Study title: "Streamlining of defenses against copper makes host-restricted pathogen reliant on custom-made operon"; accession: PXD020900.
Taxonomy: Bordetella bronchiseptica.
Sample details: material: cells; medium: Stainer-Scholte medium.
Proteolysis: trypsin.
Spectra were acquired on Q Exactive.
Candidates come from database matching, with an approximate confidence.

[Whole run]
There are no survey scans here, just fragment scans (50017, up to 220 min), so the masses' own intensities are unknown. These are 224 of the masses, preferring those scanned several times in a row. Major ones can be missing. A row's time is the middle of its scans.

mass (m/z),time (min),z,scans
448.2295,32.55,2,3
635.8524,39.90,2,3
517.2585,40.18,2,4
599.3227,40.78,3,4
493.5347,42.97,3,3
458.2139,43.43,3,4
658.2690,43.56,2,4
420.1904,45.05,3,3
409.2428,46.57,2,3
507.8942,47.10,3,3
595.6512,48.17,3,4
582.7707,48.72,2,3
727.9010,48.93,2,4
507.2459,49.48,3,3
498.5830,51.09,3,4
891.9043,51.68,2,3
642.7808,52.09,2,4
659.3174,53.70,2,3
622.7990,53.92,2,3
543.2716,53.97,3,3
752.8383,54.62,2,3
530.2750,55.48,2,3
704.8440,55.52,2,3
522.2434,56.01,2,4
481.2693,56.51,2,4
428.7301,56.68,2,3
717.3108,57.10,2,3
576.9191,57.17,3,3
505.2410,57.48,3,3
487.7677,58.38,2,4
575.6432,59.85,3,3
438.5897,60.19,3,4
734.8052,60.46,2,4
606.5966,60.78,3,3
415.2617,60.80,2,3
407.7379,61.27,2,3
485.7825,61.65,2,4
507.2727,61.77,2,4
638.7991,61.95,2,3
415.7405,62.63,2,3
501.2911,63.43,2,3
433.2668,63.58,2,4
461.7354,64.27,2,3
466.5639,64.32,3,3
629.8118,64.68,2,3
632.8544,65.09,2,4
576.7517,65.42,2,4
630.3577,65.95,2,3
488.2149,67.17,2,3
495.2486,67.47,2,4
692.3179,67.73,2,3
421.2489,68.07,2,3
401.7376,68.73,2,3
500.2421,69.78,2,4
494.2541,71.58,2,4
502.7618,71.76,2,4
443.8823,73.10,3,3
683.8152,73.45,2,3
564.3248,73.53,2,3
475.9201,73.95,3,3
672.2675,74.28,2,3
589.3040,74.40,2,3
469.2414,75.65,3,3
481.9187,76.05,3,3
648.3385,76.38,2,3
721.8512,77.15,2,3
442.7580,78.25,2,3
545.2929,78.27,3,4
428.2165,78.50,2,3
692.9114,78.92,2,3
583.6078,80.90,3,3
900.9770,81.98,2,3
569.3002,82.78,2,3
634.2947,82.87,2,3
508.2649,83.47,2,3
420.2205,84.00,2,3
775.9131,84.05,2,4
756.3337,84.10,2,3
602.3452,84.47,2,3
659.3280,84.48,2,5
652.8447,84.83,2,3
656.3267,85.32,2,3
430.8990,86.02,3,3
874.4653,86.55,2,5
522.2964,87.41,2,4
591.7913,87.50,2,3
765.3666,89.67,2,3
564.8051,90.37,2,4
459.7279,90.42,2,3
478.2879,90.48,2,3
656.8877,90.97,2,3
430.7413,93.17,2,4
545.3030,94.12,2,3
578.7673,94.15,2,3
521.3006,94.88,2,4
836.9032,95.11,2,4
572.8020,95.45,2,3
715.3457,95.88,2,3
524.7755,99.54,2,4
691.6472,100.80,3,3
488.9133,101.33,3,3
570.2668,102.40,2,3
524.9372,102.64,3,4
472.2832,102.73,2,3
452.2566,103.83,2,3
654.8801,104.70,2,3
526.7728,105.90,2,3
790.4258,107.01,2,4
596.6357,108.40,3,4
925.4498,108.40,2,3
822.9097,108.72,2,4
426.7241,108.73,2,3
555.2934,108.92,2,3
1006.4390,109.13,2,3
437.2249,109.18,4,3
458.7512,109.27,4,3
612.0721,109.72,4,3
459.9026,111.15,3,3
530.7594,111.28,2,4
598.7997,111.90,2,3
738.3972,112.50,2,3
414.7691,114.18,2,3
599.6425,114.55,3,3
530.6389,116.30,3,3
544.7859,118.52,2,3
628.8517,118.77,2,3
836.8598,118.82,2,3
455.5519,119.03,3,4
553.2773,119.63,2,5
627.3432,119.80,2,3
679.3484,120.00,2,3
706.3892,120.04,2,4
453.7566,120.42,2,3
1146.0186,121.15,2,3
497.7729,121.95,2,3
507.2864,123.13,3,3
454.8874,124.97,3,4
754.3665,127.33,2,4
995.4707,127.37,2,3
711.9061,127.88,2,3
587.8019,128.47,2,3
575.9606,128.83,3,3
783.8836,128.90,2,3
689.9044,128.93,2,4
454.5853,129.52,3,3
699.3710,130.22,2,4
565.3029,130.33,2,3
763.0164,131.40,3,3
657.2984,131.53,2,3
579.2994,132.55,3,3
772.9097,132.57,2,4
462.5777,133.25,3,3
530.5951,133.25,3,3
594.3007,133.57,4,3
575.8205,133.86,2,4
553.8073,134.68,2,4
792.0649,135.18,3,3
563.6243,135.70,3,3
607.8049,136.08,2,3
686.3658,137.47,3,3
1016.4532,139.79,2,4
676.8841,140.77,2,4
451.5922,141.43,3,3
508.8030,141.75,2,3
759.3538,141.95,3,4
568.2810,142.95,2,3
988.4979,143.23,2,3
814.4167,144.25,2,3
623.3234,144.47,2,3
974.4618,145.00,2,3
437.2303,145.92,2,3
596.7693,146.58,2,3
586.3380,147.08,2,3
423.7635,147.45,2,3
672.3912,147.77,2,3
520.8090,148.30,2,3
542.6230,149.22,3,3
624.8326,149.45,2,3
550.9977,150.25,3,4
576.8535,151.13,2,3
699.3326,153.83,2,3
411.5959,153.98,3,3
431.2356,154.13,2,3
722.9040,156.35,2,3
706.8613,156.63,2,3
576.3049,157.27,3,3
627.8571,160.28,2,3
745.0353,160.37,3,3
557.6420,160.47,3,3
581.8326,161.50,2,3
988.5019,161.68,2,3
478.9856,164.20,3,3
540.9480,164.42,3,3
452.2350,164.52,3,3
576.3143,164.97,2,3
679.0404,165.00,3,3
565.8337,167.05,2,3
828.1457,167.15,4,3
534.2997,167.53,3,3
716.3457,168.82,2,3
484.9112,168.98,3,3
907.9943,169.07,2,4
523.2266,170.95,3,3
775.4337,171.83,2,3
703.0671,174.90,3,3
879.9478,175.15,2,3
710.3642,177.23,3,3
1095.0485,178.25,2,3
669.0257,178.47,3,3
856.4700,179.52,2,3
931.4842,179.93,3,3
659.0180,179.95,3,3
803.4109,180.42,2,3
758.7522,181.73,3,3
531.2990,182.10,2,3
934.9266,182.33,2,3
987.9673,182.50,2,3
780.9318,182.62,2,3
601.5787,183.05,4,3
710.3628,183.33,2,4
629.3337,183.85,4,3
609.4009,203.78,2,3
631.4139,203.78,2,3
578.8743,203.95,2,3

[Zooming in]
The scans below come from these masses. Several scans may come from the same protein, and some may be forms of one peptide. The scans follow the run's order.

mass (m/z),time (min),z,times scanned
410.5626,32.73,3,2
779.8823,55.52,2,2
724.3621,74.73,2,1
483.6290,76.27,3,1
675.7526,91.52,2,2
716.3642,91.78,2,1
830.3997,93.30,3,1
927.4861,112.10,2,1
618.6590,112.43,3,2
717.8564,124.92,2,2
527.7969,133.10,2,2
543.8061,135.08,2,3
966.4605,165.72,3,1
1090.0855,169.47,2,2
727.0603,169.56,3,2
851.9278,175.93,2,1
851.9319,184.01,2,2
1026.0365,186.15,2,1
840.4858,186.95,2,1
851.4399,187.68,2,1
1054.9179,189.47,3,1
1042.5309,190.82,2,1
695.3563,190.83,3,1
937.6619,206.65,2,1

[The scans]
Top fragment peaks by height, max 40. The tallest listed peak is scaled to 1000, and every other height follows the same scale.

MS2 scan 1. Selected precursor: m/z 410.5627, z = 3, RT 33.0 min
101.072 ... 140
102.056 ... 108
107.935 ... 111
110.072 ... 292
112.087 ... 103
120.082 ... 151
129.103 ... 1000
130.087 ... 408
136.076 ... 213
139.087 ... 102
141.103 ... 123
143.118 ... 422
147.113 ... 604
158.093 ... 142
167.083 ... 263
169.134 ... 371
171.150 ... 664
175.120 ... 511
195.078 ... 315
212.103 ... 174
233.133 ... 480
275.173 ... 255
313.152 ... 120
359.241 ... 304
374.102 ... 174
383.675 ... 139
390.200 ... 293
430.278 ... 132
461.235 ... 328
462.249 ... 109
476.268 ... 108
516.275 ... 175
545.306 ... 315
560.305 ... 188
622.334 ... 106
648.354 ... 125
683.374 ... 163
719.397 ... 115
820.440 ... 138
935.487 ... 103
Putative IDs:
#1 VVPNTKEDTVK | 95%
Explained peaks:
imm. E: 102.056
y1-H2O: 129.103
y1-NH3: 130.087
y1: 147.113
a2: 171.150
internal-PNT: 313.152
y9(2+): 516.275
y6: 719.397
y7: 820.440

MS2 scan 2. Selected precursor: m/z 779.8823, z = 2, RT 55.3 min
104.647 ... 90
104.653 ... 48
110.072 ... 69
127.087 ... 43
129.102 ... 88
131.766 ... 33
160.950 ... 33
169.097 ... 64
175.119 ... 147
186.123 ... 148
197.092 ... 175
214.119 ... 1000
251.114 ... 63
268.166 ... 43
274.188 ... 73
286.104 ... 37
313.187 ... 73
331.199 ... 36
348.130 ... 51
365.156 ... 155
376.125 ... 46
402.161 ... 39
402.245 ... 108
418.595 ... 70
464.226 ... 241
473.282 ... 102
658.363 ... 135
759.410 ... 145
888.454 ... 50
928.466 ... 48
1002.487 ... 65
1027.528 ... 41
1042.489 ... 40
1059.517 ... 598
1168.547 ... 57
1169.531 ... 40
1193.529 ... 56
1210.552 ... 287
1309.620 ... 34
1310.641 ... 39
Putative IDs: no peptide assigned

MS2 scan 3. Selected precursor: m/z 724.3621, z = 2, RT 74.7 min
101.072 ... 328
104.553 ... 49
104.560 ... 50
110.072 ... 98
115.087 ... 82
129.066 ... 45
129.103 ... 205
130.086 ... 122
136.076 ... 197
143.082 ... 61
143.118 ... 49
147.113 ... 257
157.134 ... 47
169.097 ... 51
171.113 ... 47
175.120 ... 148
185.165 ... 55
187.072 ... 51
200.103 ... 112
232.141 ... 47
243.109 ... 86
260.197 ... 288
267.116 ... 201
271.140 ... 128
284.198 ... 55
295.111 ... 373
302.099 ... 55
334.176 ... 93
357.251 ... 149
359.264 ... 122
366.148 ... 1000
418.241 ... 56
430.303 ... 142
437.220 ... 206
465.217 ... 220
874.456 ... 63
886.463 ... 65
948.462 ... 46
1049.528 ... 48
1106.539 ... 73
Putative IDs:
#1 GGQAM(ox)IYQHITGR | 90%
Explained peaks:
imm. Q: 101.072
imm. H: 110.072
imm. Y: 136.076
y1: 175.120
y2: 232.141
b3: 243.109
y7: 874.456

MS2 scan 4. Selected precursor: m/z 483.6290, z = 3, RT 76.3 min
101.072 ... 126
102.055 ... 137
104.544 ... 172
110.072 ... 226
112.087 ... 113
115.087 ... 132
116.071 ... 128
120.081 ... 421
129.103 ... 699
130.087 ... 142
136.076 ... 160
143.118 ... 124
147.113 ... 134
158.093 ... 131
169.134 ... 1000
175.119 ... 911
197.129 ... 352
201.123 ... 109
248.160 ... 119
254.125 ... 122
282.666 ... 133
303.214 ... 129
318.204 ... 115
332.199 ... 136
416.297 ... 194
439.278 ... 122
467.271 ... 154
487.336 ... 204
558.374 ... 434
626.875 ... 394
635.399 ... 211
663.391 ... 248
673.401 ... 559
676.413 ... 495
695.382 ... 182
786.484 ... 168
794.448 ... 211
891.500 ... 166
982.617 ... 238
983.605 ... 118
Putative IDs:
#1 PVNRPVIDAALKR | 99%
Explained peaks:
imm. R-NH3: 112.087
y1-NH3: 158.093
a2: 169.134
y1: 175.119
b2: 197.129
b5(2+): 282.666
y2: 303.214
b6(2+): 332.199
y3: 416.297
a4: 439.278
b4: 467.271
y4: 487.336
y5: 558.374
y11(2+): 626.875
a6: 635.399
b6: 663.391
y6: 673.401
y12(2+): 676.413
y7: 786.484
b8: 891.500
y9: 982.617

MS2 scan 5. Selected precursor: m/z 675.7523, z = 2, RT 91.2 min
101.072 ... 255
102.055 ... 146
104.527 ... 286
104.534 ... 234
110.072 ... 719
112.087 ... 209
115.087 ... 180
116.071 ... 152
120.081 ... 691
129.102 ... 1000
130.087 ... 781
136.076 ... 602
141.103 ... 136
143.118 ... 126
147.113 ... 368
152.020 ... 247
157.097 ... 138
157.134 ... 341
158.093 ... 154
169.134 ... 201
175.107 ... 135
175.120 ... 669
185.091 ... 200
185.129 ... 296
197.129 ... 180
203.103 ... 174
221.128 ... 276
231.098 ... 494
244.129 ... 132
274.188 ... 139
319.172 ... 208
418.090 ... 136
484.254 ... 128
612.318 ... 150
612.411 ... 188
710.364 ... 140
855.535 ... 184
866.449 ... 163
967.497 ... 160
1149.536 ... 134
Putative IDs: unknown

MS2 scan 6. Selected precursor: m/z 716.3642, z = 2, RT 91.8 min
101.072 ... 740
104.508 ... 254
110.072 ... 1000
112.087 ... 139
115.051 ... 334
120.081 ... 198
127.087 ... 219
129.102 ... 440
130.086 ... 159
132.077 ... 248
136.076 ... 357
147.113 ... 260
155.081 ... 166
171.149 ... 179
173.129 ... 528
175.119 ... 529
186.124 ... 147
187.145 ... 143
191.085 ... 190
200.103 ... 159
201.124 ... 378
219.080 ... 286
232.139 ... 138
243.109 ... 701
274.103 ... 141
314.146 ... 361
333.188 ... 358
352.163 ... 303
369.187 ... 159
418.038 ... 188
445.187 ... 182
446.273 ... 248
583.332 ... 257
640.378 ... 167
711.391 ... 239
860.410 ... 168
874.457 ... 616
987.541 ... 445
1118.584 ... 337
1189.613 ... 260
Against scan 3, this peptide measures about 16.00 Da lighter. Recurring here: that scan's b3, y1, y2 and y7.
Putative IDs:
#1 GGQAMIYQHITGR | 99%
Explained peaks:
imm. Q: 101.072
imm. H: 110.072
imm. R-NH3: 112.087
b2: 115.051
imm. Y: 136.076
y1: 175.119
internal-QA: 200.103
y2: 232.139
b3: 243.109
b4: 314.146
y3: 333.188
b5: 445.187
y4: 446.273
y5: 583.332
y6: 711.391
y7: 874.457
y8: 987.541
y9: 1118.584
y10: 1189.613

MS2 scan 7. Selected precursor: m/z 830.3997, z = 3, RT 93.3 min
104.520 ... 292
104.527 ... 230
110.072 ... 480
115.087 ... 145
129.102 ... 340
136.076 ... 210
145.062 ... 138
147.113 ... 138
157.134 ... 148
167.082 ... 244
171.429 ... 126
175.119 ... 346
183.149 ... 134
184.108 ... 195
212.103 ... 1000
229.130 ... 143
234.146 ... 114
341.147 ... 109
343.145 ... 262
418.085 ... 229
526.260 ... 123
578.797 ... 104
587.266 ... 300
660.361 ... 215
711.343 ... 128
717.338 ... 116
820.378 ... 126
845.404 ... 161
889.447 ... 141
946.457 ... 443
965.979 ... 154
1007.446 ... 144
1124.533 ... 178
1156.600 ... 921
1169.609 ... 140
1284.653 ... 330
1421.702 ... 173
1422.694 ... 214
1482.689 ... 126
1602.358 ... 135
Putative IDs: no confident match

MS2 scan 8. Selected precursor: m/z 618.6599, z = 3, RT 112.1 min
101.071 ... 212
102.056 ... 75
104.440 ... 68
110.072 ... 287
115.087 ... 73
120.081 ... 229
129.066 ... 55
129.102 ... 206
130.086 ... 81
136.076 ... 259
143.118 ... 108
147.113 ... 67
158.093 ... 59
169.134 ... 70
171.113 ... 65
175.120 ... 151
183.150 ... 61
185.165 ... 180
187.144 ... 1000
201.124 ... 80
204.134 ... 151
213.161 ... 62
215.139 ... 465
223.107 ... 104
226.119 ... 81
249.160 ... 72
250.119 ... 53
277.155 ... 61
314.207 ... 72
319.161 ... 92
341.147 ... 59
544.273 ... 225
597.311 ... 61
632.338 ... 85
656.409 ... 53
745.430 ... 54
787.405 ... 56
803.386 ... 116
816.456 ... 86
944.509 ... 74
Putative IDs:
#1 TLVISSTHDLAATPQDGK | 90%
Explained peaks:
imm. Q: 101.071
imm. H: 110.072
y1-H2O: 129.102
y1-NH3: 130.086
y1: 147.113
internal-LV-CO: 185.165
a2: 187.144
internal-IS: 201.124
y2: 204.134
internal-LV: 213.161
b2: 215.139
internal-PQ: 226.119
b3: 314.207
y3: 319.161
internal-PQD: 341.147
y5: 544.273

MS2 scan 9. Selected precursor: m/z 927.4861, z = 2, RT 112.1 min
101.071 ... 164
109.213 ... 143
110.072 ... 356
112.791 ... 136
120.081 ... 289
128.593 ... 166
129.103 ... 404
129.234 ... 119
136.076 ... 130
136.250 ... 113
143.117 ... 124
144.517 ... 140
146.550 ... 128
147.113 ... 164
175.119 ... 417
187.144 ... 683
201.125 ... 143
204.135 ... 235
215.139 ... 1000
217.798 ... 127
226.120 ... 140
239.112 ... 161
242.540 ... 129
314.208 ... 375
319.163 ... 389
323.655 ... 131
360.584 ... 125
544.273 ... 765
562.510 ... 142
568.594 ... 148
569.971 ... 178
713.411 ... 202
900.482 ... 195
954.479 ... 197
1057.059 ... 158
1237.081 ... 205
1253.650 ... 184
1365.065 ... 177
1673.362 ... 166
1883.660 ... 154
Same neutral mass as scan 8, in a different charge state and at about the same time. The peaks in common include scan 8's b2, b3, y1, y2, y3 and y5.
Putative IDs:
#1 TLVISSTHDLAATPQDGK | 90%
Explained peaks:
imm. Q: 101.071
imm. H: 110.072
y1-H2O: 129.103
y1: 147.113
a2: 187.144
internal-IS: 201.125
y2: 204.135
b2: 215.139
internal-PQ: 226.120
b3: 314.208
y3: 319.163
y5: 544.273
y9: 900.482

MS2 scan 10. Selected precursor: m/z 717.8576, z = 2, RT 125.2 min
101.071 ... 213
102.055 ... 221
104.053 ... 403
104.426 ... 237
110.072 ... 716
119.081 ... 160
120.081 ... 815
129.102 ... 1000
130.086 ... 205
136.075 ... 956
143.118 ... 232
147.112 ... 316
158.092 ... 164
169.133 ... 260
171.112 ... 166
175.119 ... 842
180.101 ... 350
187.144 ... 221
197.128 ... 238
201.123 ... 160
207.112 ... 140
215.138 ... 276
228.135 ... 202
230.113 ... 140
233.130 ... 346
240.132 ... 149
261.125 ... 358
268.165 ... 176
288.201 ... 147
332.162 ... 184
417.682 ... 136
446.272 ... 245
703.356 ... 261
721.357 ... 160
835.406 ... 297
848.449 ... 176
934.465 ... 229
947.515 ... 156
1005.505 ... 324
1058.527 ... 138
Putative IDs:
#1 GAMGLAVNAQSPYR | 70%
#2 something unlisted | 30%
Explained peaks:
a2: 101.071
imm. M: 104.053
imm. Y: 136.075
y1-NH3: 158.092
y1: 175.119
y6-H2O: 703.356
y6: 721.357
y7: 835.406
y8: 934.465
y9: 1005.505

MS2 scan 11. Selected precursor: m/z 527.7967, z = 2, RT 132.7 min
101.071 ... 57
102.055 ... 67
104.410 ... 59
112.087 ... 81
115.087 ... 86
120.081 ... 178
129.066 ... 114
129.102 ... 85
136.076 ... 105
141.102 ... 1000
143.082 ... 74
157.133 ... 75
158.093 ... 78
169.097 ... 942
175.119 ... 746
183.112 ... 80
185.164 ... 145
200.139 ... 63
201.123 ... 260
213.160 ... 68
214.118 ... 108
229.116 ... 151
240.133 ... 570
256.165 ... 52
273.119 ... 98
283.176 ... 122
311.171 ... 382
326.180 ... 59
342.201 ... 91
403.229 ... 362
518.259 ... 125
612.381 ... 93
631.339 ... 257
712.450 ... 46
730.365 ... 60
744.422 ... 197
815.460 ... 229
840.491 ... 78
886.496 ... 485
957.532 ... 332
Putative IDs:
#1 PAAAILDIDR | 99%
Explained peaks:
imm. R-NH3: 112.087
internal-AA-CO: 115.087
a2: 141.102
internal-AA: 143.082
y1-NH3: 158.093
b2: 169.097
y1: 175.119
internal-LD-CO: 201.123
internal-AAA: 214.118
internal-LD: 229.116
b3: 240.133
internal-AAI: 256.165
y2-NH3: 273.119
a4: 283.176
b4: 311.171
internal-ILD: 342.201
y3: 403.229
y4: 518.259
y5: 631.339
y6: 744.422
y7: 815.460
y8: 886.496
y9: 957.532

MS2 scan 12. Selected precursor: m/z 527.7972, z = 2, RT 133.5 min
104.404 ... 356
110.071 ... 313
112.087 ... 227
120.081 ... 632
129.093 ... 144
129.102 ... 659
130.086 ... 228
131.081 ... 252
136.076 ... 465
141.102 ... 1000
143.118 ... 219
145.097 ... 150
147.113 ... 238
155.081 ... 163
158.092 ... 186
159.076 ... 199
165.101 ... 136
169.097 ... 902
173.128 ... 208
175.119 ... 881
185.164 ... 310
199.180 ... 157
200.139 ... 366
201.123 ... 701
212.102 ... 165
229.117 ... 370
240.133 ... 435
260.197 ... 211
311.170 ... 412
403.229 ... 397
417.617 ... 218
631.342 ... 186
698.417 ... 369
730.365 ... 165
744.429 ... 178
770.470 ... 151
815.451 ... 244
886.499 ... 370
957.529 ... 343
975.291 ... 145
The same precursor as scan 11. The peaks in common include scan 11's b4, y1, y3, y5, y6, y7, y8 and y9.
Putative IDs:
#1 PAAAILDIDR | 99%
Explained peaks:
imm. R-NH3: 112.087
a2: 141.102
y1-NH3: 158.092
b2: 169.097
y1: 175.119
internal-LD-CO: 201.123
internal-LD: 229.117
b3: 240.133
b4: 311.170
y3: 403.229
y5: 631.342
y6: 744.429
y7: 815.451
y8: 886.499
y9: 957.529

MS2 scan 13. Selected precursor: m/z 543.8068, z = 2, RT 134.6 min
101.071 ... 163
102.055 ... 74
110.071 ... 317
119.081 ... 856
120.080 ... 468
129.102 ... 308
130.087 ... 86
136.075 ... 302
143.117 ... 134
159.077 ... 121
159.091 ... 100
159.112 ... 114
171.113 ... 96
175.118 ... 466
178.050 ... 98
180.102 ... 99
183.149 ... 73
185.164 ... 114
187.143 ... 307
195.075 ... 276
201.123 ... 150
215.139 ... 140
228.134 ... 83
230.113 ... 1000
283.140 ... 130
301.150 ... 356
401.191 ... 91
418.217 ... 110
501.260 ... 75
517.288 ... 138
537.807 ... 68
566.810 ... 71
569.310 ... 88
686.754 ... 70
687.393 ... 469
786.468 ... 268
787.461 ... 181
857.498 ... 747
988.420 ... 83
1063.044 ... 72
Putative IDs:
#1 TQAVGLVGWR | 99%
Explained peaks:
imm. Q: 101.071
internal-AV-CO: 143.117
imm. W: 159.091
internal-AV: 171.113
y1: 175.118
internal-AVG: 228.134
b2: 230.113
b3-H2O: 283.140
b3: 301.150
y3-NH3: 401.191
y3: 418.217
y4: 517.288
y6: 687.393
y7: 786.468
y8: 857.498

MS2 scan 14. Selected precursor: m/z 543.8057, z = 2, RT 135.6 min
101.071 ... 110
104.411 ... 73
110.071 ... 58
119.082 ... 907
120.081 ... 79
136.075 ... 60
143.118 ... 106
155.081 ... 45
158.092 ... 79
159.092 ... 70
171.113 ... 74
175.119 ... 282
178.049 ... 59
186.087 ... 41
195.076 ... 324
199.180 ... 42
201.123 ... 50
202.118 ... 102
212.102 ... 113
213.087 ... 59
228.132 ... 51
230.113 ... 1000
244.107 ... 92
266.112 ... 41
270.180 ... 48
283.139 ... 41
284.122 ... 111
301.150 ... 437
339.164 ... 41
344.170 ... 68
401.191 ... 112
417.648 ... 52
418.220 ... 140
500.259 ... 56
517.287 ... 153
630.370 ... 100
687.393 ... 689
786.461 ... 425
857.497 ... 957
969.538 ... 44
Same precursor as scan 13. Recurring here: that scan's b2, b3, y1, y3, y4, y6, y7 and y8.
Putative IDs:
#1 TQAVGLVGWR | 99%
Explained peaks:
imm. Q: 101.071
internal-AV-CO: 143.118
y1-NH3: 158.092
imm. W: 159.092
internal-AV: 171.113
y1: 175.119
a2: 202.118
b2-H2O: 212.102
b2-NH3: 213.087
internal-AVG: 228.132
b2: 230.113
internal-GW: 244.107
internal-VGL: 270.180
b3-H2O: 283.139
b3-NH3: 284.122
b3: 301.150
y2-NH3: 344.170
y3-NH3: 401.191
y3: 418.220
y4-NH3: 500.259
y4: 517.287
y5: 630.370
y6: 687.393
y7: 786.461
y8: 857.497

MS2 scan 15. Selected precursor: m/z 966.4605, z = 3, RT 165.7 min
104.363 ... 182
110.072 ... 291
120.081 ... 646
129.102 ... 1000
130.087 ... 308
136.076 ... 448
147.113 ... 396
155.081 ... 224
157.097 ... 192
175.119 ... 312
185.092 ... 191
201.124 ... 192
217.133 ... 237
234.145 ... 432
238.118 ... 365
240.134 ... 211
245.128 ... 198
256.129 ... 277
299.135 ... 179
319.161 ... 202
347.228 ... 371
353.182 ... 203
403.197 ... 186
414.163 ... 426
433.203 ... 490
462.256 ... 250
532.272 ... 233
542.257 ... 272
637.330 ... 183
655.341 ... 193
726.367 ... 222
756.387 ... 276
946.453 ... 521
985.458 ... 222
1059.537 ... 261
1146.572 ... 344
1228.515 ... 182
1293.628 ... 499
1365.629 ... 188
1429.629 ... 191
Putative IDs: no confident match
Several fragments fit a peptide of similar m/z: FPGTVTVDGDYM(ox)VVNGDK [z=2] - y1 147.113, b2 245.128, y3 319.161, b4 403.197, y4 433.203, y5 532.272, y11 1228.515

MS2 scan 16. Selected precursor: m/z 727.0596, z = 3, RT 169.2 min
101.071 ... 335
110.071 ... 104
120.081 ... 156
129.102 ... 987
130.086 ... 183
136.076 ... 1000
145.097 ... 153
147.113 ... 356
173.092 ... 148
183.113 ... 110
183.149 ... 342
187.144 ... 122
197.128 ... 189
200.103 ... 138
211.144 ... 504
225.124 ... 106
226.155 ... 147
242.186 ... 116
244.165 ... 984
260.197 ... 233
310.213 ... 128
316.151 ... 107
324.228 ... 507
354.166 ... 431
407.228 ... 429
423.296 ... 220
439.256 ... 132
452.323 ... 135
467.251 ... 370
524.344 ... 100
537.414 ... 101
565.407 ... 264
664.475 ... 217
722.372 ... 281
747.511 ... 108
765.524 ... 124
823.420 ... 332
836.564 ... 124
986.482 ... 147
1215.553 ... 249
Putative IDs:
#1 KLPIIVTAQGGDYTSEVYPK | 99%
Explained peaks:
imm. Q: 101.071
y1-H2O: 129.102
y1-NH3: 130.086
imm. Y: 136.076
internal-TA-CO: 145.097
y1: 147.113
internal-TA: 173.092
internal-LP-CO: 183.149
internal-AQ: 200.103
internal-LP: 211.144
y2-H2O: 226.155
b2: 242.186
y2: 244.165
internal-SEV: 316.151
b6-NH3(2+): 324.228
y3: 407.228
internal-PIIV: 423.296
b4: 452.323
internal-PIIVT: 524.344
a5: 537.414
b5: 565.407
b6: 664.475
y6: 722.372
b7-H2O: 747.511
b7: 765.524
y7: 823.420
b8: 836.564
y8: 986.482
y11: 1215.553

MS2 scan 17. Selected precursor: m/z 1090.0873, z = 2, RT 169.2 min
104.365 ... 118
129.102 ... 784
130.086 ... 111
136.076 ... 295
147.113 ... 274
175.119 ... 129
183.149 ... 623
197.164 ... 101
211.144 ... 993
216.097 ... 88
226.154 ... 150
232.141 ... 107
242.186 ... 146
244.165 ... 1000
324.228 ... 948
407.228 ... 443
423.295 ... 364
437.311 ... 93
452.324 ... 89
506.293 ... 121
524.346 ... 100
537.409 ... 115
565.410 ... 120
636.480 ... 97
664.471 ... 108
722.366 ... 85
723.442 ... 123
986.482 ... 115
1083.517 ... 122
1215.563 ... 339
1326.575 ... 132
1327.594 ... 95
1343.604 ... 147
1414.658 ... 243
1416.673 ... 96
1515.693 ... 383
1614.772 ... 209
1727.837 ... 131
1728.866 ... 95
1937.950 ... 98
Same neutral mass as scan 16, in a different charge state and at about the same time. Recurring here: scan 16's b5, b6, y1, y2, y3, y6, y8 and y11.
Putative IDs:
#1 KLPIIVTAQGGDYTSEVYPK | 99%
Explained peaks:
y1-H2O: 129.102
y1-NH3: 130.086
imm. Y: 136.076
y1: 147.113
internal-LP-CO: 183.149
internal-LP: 211.144
y2-H2O: 226.154
b2: 242.186
y2: 244.165
internal-LPI: 324.228
y3: 407.228
internal-PIIV: 423.295
internal-LPII: 437.311
b4: 452.324
y4: 506.293
internal-PIIVT: 524.346
a5: 537.409
b5: 565.410
a6: 636.480
b6: 664.471
y6: 722.366
y8: 986.482
y9-H2O: 1083.517
y11: 1215.563
y12-NH3: 1326.575
y12: 1343.604
y13: 1414.658
y14: 1515.693
y15: 1614.772
y16: 1727.837
y18: 1937.950

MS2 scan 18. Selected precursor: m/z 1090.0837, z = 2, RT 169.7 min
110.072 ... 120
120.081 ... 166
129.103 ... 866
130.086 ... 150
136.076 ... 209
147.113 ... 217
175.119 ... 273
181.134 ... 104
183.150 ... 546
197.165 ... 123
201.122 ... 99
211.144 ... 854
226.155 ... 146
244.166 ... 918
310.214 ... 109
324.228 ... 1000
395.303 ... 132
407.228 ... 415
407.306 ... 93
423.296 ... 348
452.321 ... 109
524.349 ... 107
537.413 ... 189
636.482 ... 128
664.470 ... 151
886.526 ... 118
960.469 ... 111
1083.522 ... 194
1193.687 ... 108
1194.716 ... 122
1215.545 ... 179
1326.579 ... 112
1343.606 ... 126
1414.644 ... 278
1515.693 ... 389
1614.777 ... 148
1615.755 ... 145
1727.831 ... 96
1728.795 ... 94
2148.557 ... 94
Same neutral mass as scan 16, at another charge. Shared peaks include that scan's b4, b6, y1, y2, y3 and y11.
Putative IDs:
#1 KLPIIVTAQGGDYTSEVYPK | 99%
Explained peaks:
y1-H2O: 129.103
y1-NH3: 130.086
imm. Y: 136.076
y1: 147.113
y2-H2O: 226.155
y2: 244.166
internal-LPI: 324.228
y3: 407.228
internal-PIIV: 423.296
b4: 452.321
a6: 636.482
b6: 664.470
b12: 1193.687
y11: 1215.545
y12-NH3: 1326.579
y12: 1343.606
y13: 1414.644
y14: 1515.693
y15: 1614.777
y16: 1727.831

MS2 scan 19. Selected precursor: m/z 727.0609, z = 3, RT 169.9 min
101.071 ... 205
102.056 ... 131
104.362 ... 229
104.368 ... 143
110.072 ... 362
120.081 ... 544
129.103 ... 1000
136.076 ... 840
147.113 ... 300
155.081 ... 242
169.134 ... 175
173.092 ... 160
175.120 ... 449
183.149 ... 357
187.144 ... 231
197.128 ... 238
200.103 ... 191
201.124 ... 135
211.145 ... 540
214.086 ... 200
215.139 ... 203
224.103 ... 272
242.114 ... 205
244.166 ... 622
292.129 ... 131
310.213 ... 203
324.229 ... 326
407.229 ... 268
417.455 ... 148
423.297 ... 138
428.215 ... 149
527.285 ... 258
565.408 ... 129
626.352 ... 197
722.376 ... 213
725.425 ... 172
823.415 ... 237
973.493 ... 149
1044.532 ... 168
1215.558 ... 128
The same neutral mass as scan 17, in a different charge state. The peaks in common include that scan's b5, y1, y2, y3, y6 and y11.
Putative IDs:
#1 KLPIIVTAQGGDYTSEVYPK | 90%
Explained peaks:
imm. Q: 101.071
imm. E: 102.056
y1-H2O: 129.103
imm. Y: 136.076
y1: 147.113
y2: 244.166
b6-NH3(2+): 324.229
y3: 407.229
internal-PIIV: 423.297
b5: 565.408
y6: 722.376
y7: 823.415
y11: 1215.558
Likely interfering peptide: VPSGSVVVPGSLPSEDGSHSLAC(cam)AVIVKR [z=4] - y1 175.120, b2 197.128, b5 428.215, b6 527.285, b7 626.352, b8 725.425

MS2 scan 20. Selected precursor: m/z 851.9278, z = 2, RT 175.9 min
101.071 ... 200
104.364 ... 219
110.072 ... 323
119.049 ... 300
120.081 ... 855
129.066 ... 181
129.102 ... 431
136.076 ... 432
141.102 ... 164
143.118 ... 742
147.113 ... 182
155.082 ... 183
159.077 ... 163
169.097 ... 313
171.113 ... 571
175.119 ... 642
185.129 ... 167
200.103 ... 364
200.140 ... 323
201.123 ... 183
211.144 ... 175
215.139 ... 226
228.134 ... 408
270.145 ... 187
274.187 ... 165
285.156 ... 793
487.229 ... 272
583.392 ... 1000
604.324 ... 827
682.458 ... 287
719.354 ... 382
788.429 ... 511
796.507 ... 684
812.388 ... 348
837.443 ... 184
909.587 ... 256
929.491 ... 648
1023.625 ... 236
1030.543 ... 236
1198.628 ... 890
Putative IDs:
#1 GAAFGTPATPIDGLC(cam)VR | 90%
Explained peaks:
a2: 101.071
imm. F: 120.081
b2: 129.066
y1: 175.119
b3: 200.103
internal-TPA: 270.145
y2: 274.187
b6-H2O: 487.229
y5: 604.324
y6: 719.354
y8: 929.491
y9: 1030.543
y11: 1198.628

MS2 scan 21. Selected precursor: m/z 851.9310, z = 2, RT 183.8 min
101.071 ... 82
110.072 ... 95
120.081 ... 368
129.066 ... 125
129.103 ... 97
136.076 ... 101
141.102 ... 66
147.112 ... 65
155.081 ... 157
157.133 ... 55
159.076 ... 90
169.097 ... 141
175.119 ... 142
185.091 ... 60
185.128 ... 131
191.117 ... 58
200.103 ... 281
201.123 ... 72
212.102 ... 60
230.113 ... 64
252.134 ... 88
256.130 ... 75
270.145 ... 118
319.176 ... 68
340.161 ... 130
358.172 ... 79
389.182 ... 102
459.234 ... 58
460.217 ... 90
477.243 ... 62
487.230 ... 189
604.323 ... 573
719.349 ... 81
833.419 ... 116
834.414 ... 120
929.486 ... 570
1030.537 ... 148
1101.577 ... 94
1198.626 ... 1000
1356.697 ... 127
The same precursor as scan 20, but 8 min later. Recurring here: that scan's b2, b3, y1, y5, y6, y8, y9 and y11.
Putative IDs:
#1 GAAFGTPATPIDGLC(cam)VR | 99%
Explained peaks:
a2: 101.071
imm. F: 120.081
b2: 129.066
internal-PA-CO: 141.102
internal-GT: 159.076
internal-PA: 169.097
y1: 175.119
b3: 200.103
internal-TPA-H2O: 252.134
internal-GTP: 256.130
internal-TPA: 270.145
b6-H2O: 487.230
y5: 604.323
y6: 719.349
y8: 929.486
y9: 1030.537
y10: 1101.577
y11: 1198.626
y13: 1356.697

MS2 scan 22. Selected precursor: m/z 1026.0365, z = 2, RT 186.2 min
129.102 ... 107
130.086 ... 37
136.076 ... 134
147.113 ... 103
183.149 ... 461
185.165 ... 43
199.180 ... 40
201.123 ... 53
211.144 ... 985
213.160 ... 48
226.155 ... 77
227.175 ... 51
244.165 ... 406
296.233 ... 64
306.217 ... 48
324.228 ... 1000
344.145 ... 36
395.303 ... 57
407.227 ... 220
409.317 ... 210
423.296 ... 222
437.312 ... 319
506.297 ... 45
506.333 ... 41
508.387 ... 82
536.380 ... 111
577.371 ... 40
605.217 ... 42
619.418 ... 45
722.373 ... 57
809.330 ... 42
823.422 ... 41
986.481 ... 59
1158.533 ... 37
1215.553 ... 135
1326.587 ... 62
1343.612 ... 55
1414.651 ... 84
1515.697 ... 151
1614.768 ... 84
Against scan 18, this peptide measures about 128.09 Da lighter. The peaks in common include scan 18's y1, y2, y3, y11, y12, y13, y14 and y15. Moved by the same mass: that scan's b4 to 324.228 (b3 here), b6 to 536.380 (b5 here).
Putative IDs:
#1 LPIIVTAQGGDYTSEVYPK | 99%
Explained peaks:
y1-H2O: 129.102
y1-NH3: 130.086
imm. Y: 136.076
y1: 147.113
a2: 183.149
internal-IV-CO: 185.165
internal-II-CO: 199.180
internal-VT: 201.123
b2: 211.144
internal-IV: 213.160
y2-H2O: 226.155
internal-II: 227.175
y2: 244.165
a3: 296.233
b3-H2O: 306.217
b3: 324.228
y3: 407.227
a4: 409.317
internal-PIIV: 423.296
b4: 437.312
y4: 506.297
a5: 508.387
b5: 536.380
b6-H2O: 619.418
y6: 722.373
y7: 823.422
y8: 986.481
y10: 1158.533
y11: 1215.553
y12-NH3: 1326.587
y12: 1343.612
y13: 1414.651
y14: 1515.697
y15: 1614.768

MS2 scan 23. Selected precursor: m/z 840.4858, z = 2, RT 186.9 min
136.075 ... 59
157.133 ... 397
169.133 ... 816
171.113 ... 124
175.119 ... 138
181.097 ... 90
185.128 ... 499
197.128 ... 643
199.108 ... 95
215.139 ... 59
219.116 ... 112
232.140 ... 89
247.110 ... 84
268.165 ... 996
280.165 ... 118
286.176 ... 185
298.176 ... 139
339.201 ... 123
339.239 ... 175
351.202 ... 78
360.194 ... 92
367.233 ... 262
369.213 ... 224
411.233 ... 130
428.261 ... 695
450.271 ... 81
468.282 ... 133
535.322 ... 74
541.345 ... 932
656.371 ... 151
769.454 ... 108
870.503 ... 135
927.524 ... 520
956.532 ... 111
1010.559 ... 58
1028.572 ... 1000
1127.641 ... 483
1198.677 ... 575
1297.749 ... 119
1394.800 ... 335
Putative IDs:
#1 ALTPVAVTGTLDIPVGR | 99%
Explained peaks:
a2: 157.133
internal-PV-CO: 169.133
internal-VA: 171.113
y1: 175.119
internal-TP-H2O: 181.097
b2: 185.128
internal-PV: 197.128
internal-TP: 199.108
internal-LT: 215.139
y2: 232.140
b3-H2O: 268.165
internal-TPV-H2O: 280.165
b3: 286.176
internal-TPV: 298.176
internal-PVAV: 367.233
internal-TPVA: 369.213
y4-NH3: 411.233
y4: 428.261
internal-PVAVT: 468.282
b6-H2O: 535.322
y5: 541.345
y6: 656.371
y7: 769.454
y8: 870.503
y9: 927.524
y10-H2O: 1010.559
y10: 1028.572
y11: 1127.641
y12: 1198.677
y13: 1297.749
y14: 1394.800

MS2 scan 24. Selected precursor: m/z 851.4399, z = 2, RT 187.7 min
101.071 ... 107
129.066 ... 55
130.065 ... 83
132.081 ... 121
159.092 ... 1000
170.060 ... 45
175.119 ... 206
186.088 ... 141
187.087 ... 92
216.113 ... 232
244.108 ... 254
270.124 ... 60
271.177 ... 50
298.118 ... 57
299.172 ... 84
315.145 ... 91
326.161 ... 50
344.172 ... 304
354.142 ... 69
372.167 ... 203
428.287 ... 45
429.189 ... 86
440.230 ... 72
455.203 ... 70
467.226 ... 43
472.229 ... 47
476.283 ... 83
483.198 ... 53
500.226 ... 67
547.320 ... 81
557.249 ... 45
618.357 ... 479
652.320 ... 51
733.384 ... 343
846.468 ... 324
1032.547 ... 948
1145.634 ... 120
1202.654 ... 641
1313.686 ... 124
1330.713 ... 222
Putative IDs:
#1 GAGWQGIWIDAASTLR | 99%
Explained peaks:
a2: 101.071
b2: 129.066
imm. W: 159.092
y1: 175.119
b3: 186.088
internal-GW-CO: 216.113
internal-GW: 244.108
y2-NH3: 271.177
internal-QGI: 299.172
internal-WQ: 315.145
a4: 344.172
b4: 372.167
internal-GWQG: 429.189
a5: 472.229
y4: 476.283
b5-NH3: 483.198
b5: 500.226
y5: 547.320
b6: 557.249
y6: 618.357
b7-H2O: 652.320
y7: 733.384
y8: 846.468
y9: 1032.547
y10: 1145.634
y11: 1202.654
y12-NH3: 1313.686
y12: 1330.713

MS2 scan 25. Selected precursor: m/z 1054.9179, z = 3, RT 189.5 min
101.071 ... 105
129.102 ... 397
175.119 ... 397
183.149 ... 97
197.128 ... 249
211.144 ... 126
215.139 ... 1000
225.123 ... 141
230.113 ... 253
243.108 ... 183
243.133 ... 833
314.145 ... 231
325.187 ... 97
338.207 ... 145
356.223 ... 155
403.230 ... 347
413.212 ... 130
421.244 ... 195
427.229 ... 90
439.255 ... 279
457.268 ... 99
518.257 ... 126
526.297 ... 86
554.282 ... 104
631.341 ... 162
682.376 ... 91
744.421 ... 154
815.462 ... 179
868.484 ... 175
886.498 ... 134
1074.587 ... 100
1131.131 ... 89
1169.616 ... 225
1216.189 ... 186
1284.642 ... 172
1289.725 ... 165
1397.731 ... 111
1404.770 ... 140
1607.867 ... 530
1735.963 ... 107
Relative to scan 12, this peptide measures about 2108.15 Da heavier. Shared peaks include that scan's y1, y3, y5, y6, y7 and y8.
Putative IDs:
#1 ELLTQFGLLNQAVKPLLDDPAAAILDIDR | 99%
Explained peaks:
imm. Q: 101.071
y1: 175.119
internal-PL-CO: 183.149
internal-PL: 211.144
a2: 215.139
b2-H2O: 225.123
internal-TQ: 230.113
internal-NQ: 243.108
b2: 243.133
internal-NQA: 314.145
b3-H2O: 338.207
b3: 356.223
y3: 403.230
internal-NQAV: 413.212
internal-LNQA: 427.229
b4-H2O: 439.255
b4: 457.268
y4: 518.257
internal-PLLDD: 554.282
y5: 631.341
y6: 744.421
y7: 815.462
y16(2+): 868.484
y8: 886.498
y20(2+): 1074.587
y21(2+): 1131.131
y11: 1169.616
y23(2+): 1216.189
y12: 1284.642
y24(2+): 1289.725
y13: 1397.731
y15: 1607.867
y16: 1735.963

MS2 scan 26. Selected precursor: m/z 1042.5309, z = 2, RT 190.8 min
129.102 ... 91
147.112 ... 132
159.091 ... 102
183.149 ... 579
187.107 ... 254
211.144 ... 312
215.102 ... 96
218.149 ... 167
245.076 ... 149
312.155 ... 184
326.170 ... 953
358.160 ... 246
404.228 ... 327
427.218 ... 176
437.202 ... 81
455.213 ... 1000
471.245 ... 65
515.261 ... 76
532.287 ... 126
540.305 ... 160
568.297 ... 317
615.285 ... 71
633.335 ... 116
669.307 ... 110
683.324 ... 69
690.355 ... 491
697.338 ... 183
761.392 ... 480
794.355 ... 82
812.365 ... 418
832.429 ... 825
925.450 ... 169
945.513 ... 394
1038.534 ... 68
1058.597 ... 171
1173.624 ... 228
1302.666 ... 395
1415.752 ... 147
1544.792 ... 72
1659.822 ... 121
Putative IDs:
#1 DVPLDEIEDLIAAGTQWAK | 99%
Explained peaks:
y1-H2O: 129.102
y1: 147.112
imm. W: 159.091
internal-PL-CO: 183.149
a2: 187.107
internal-PL: 211.144
b2: 215.102
y2: 218.149
internal-DE: 245.076
b3: 312.155
internal-PLD: 326.170
internal-LDE: 358.160
y3: 404.228
internal-PLDE: 455.213
internal-LDEI: 471.245
y4-NH3: 515.261
y4: 532.287
internal-PLDEI: 568.297
y5: 633.335
b6: 669.307
y6: 690.355
internal-PLDEIE: 697.338
y7: 761.392
y8: 832.429
y9: 945.513
y10: 1058.597
y11: 1173.624
y12: 1302.666
y13: 1415.752
y14: 1544.792
y15: 1659.822

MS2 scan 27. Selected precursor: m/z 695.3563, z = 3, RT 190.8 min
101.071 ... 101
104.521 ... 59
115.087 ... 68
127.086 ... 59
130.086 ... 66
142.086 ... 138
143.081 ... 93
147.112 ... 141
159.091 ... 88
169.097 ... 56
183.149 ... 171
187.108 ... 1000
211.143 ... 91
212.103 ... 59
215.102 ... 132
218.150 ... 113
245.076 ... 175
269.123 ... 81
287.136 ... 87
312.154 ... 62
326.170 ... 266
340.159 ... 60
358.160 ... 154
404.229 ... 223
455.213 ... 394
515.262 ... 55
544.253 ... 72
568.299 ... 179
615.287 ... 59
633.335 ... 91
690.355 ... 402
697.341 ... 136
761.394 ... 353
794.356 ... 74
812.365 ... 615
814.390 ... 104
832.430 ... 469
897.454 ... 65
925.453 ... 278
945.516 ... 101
The same neutral mass as scan 26, at another charge and at about the same time. Recurring here: scan 26's y1, y2, y3, y5, y6, y7, y8 and y9.
Putative IDs:
#1 DVPLDEIEDLIAAGTQWAK | 99%
Explained peaks:
imm. Q: 101.071
internal-AA-CO: 115.087
y1-NH3: 130.086
internal-AA: 143.081
y1: 147.112
imm. W: 159.091
internal-PL-CO: 183.149
a2: 187.108
internal-PL: 211.143
b2: 215.102
y2: 218.150
internal-DE: 245.076
internal-GTQ-H2O: 269.123
internal-GTQ: 287.136
b3: 312.154
internal-PLD: 326.170
internal-LDE: 358.160
y3: 404.229
internal-PLDE: 455.213
y4-NH3: 515.262
internal-PLDEI: 568.299
y5: 633.335
y6: 690.355
internal-PLDEIE: 697.341
y7: 761.394
y8: 832.430
y9: 945.516

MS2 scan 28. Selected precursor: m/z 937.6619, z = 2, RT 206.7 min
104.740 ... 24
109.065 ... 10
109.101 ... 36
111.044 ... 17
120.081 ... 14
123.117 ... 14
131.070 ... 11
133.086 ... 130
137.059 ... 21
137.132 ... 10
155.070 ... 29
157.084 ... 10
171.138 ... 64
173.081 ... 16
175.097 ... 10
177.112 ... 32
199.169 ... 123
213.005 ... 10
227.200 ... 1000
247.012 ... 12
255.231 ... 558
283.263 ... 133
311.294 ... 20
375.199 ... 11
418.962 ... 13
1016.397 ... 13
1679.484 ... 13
Putative IDs: unassigned

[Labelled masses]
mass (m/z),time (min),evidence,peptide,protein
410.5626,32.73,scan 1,VVPNTKEDTVK,asd
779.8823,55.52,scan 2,unassigned,-
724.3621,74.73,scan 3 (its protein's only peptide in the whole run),GGQAM(ox)IYQHITGR,N-acetyltransferase YedL (A0ABR4RB38) (rests on one peptide)
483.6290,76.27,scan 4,PVNRPVIDAALKR,asd
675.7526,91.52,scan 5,unassigned,-
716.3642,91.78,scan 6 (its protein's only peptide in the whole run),GGQAMIYQHITGR,N-acetyltransferase YedL (A0ABR4RB38) (rests on one peptide)
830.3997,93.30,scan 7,unassigned,-
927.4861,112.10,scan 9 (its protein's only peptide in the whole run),TLVISSTHDLAATPQDGK,pcaD (rests on one peptide)
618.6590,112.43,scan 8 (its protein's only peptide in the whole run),TLVISSTHDLAATPQDGK,pcaD (rests on one peptide)
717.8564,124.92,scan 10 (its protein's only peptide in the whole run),GAMGLAVNAQSPYR (uncertain),"Tripartite tricarboxylate transporter family receptor (A0ABR4RD84), if the peptide is right (rests on one peptide)"
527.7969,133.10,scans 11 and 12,PAAAILDIDR,asd
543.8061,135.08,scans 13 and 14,TQAVGLVGWR,asd
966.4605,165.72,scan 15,unassigned,-
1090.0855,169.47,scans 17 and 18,KLPIIVTAQGGDYTSEVYPK,asd
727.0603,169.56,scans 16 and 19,KLPIIVTAQGGDYTSEVYPK,asd
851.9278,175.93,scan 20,GAAFGTPATPIDGLC(cam)VR,asd
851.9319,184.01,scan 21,GAAFGTPATPIDGLC(cam)VR,asd
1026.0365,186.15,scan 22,LPIIVTAQGGDYTSEVYPK,asd
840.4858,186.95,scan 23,ALTPVAVTGTLDIPVGR,asd
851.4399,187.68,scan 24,GAGWQGIWIDAASTLR,asd
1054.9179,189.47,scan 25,ELLTQFGLLNQAVKPLLDDPAAAILDIDR,asd
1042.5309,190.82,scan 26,DVPLDEIEDLIAAGTQWAK,asd
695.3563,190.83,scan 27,DVPLDEIEDLIAAGTQWAK,asd
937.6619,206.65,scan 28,unassigned,-

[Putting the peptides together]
- Scans 1, 4, 11, 12, 13, 14, 16, 17, 18, 19, 20, 21, 22, 23, 24, 25, 26 and 27: 11 peptides of Aspartate-semialdehyde dehydrogenase (asd, A0ABR4RDB9). These scans cover residues 2-11, 66-85, 88-103, 114-126, 175-203, 257-273 and 291-337 of its 376 residues.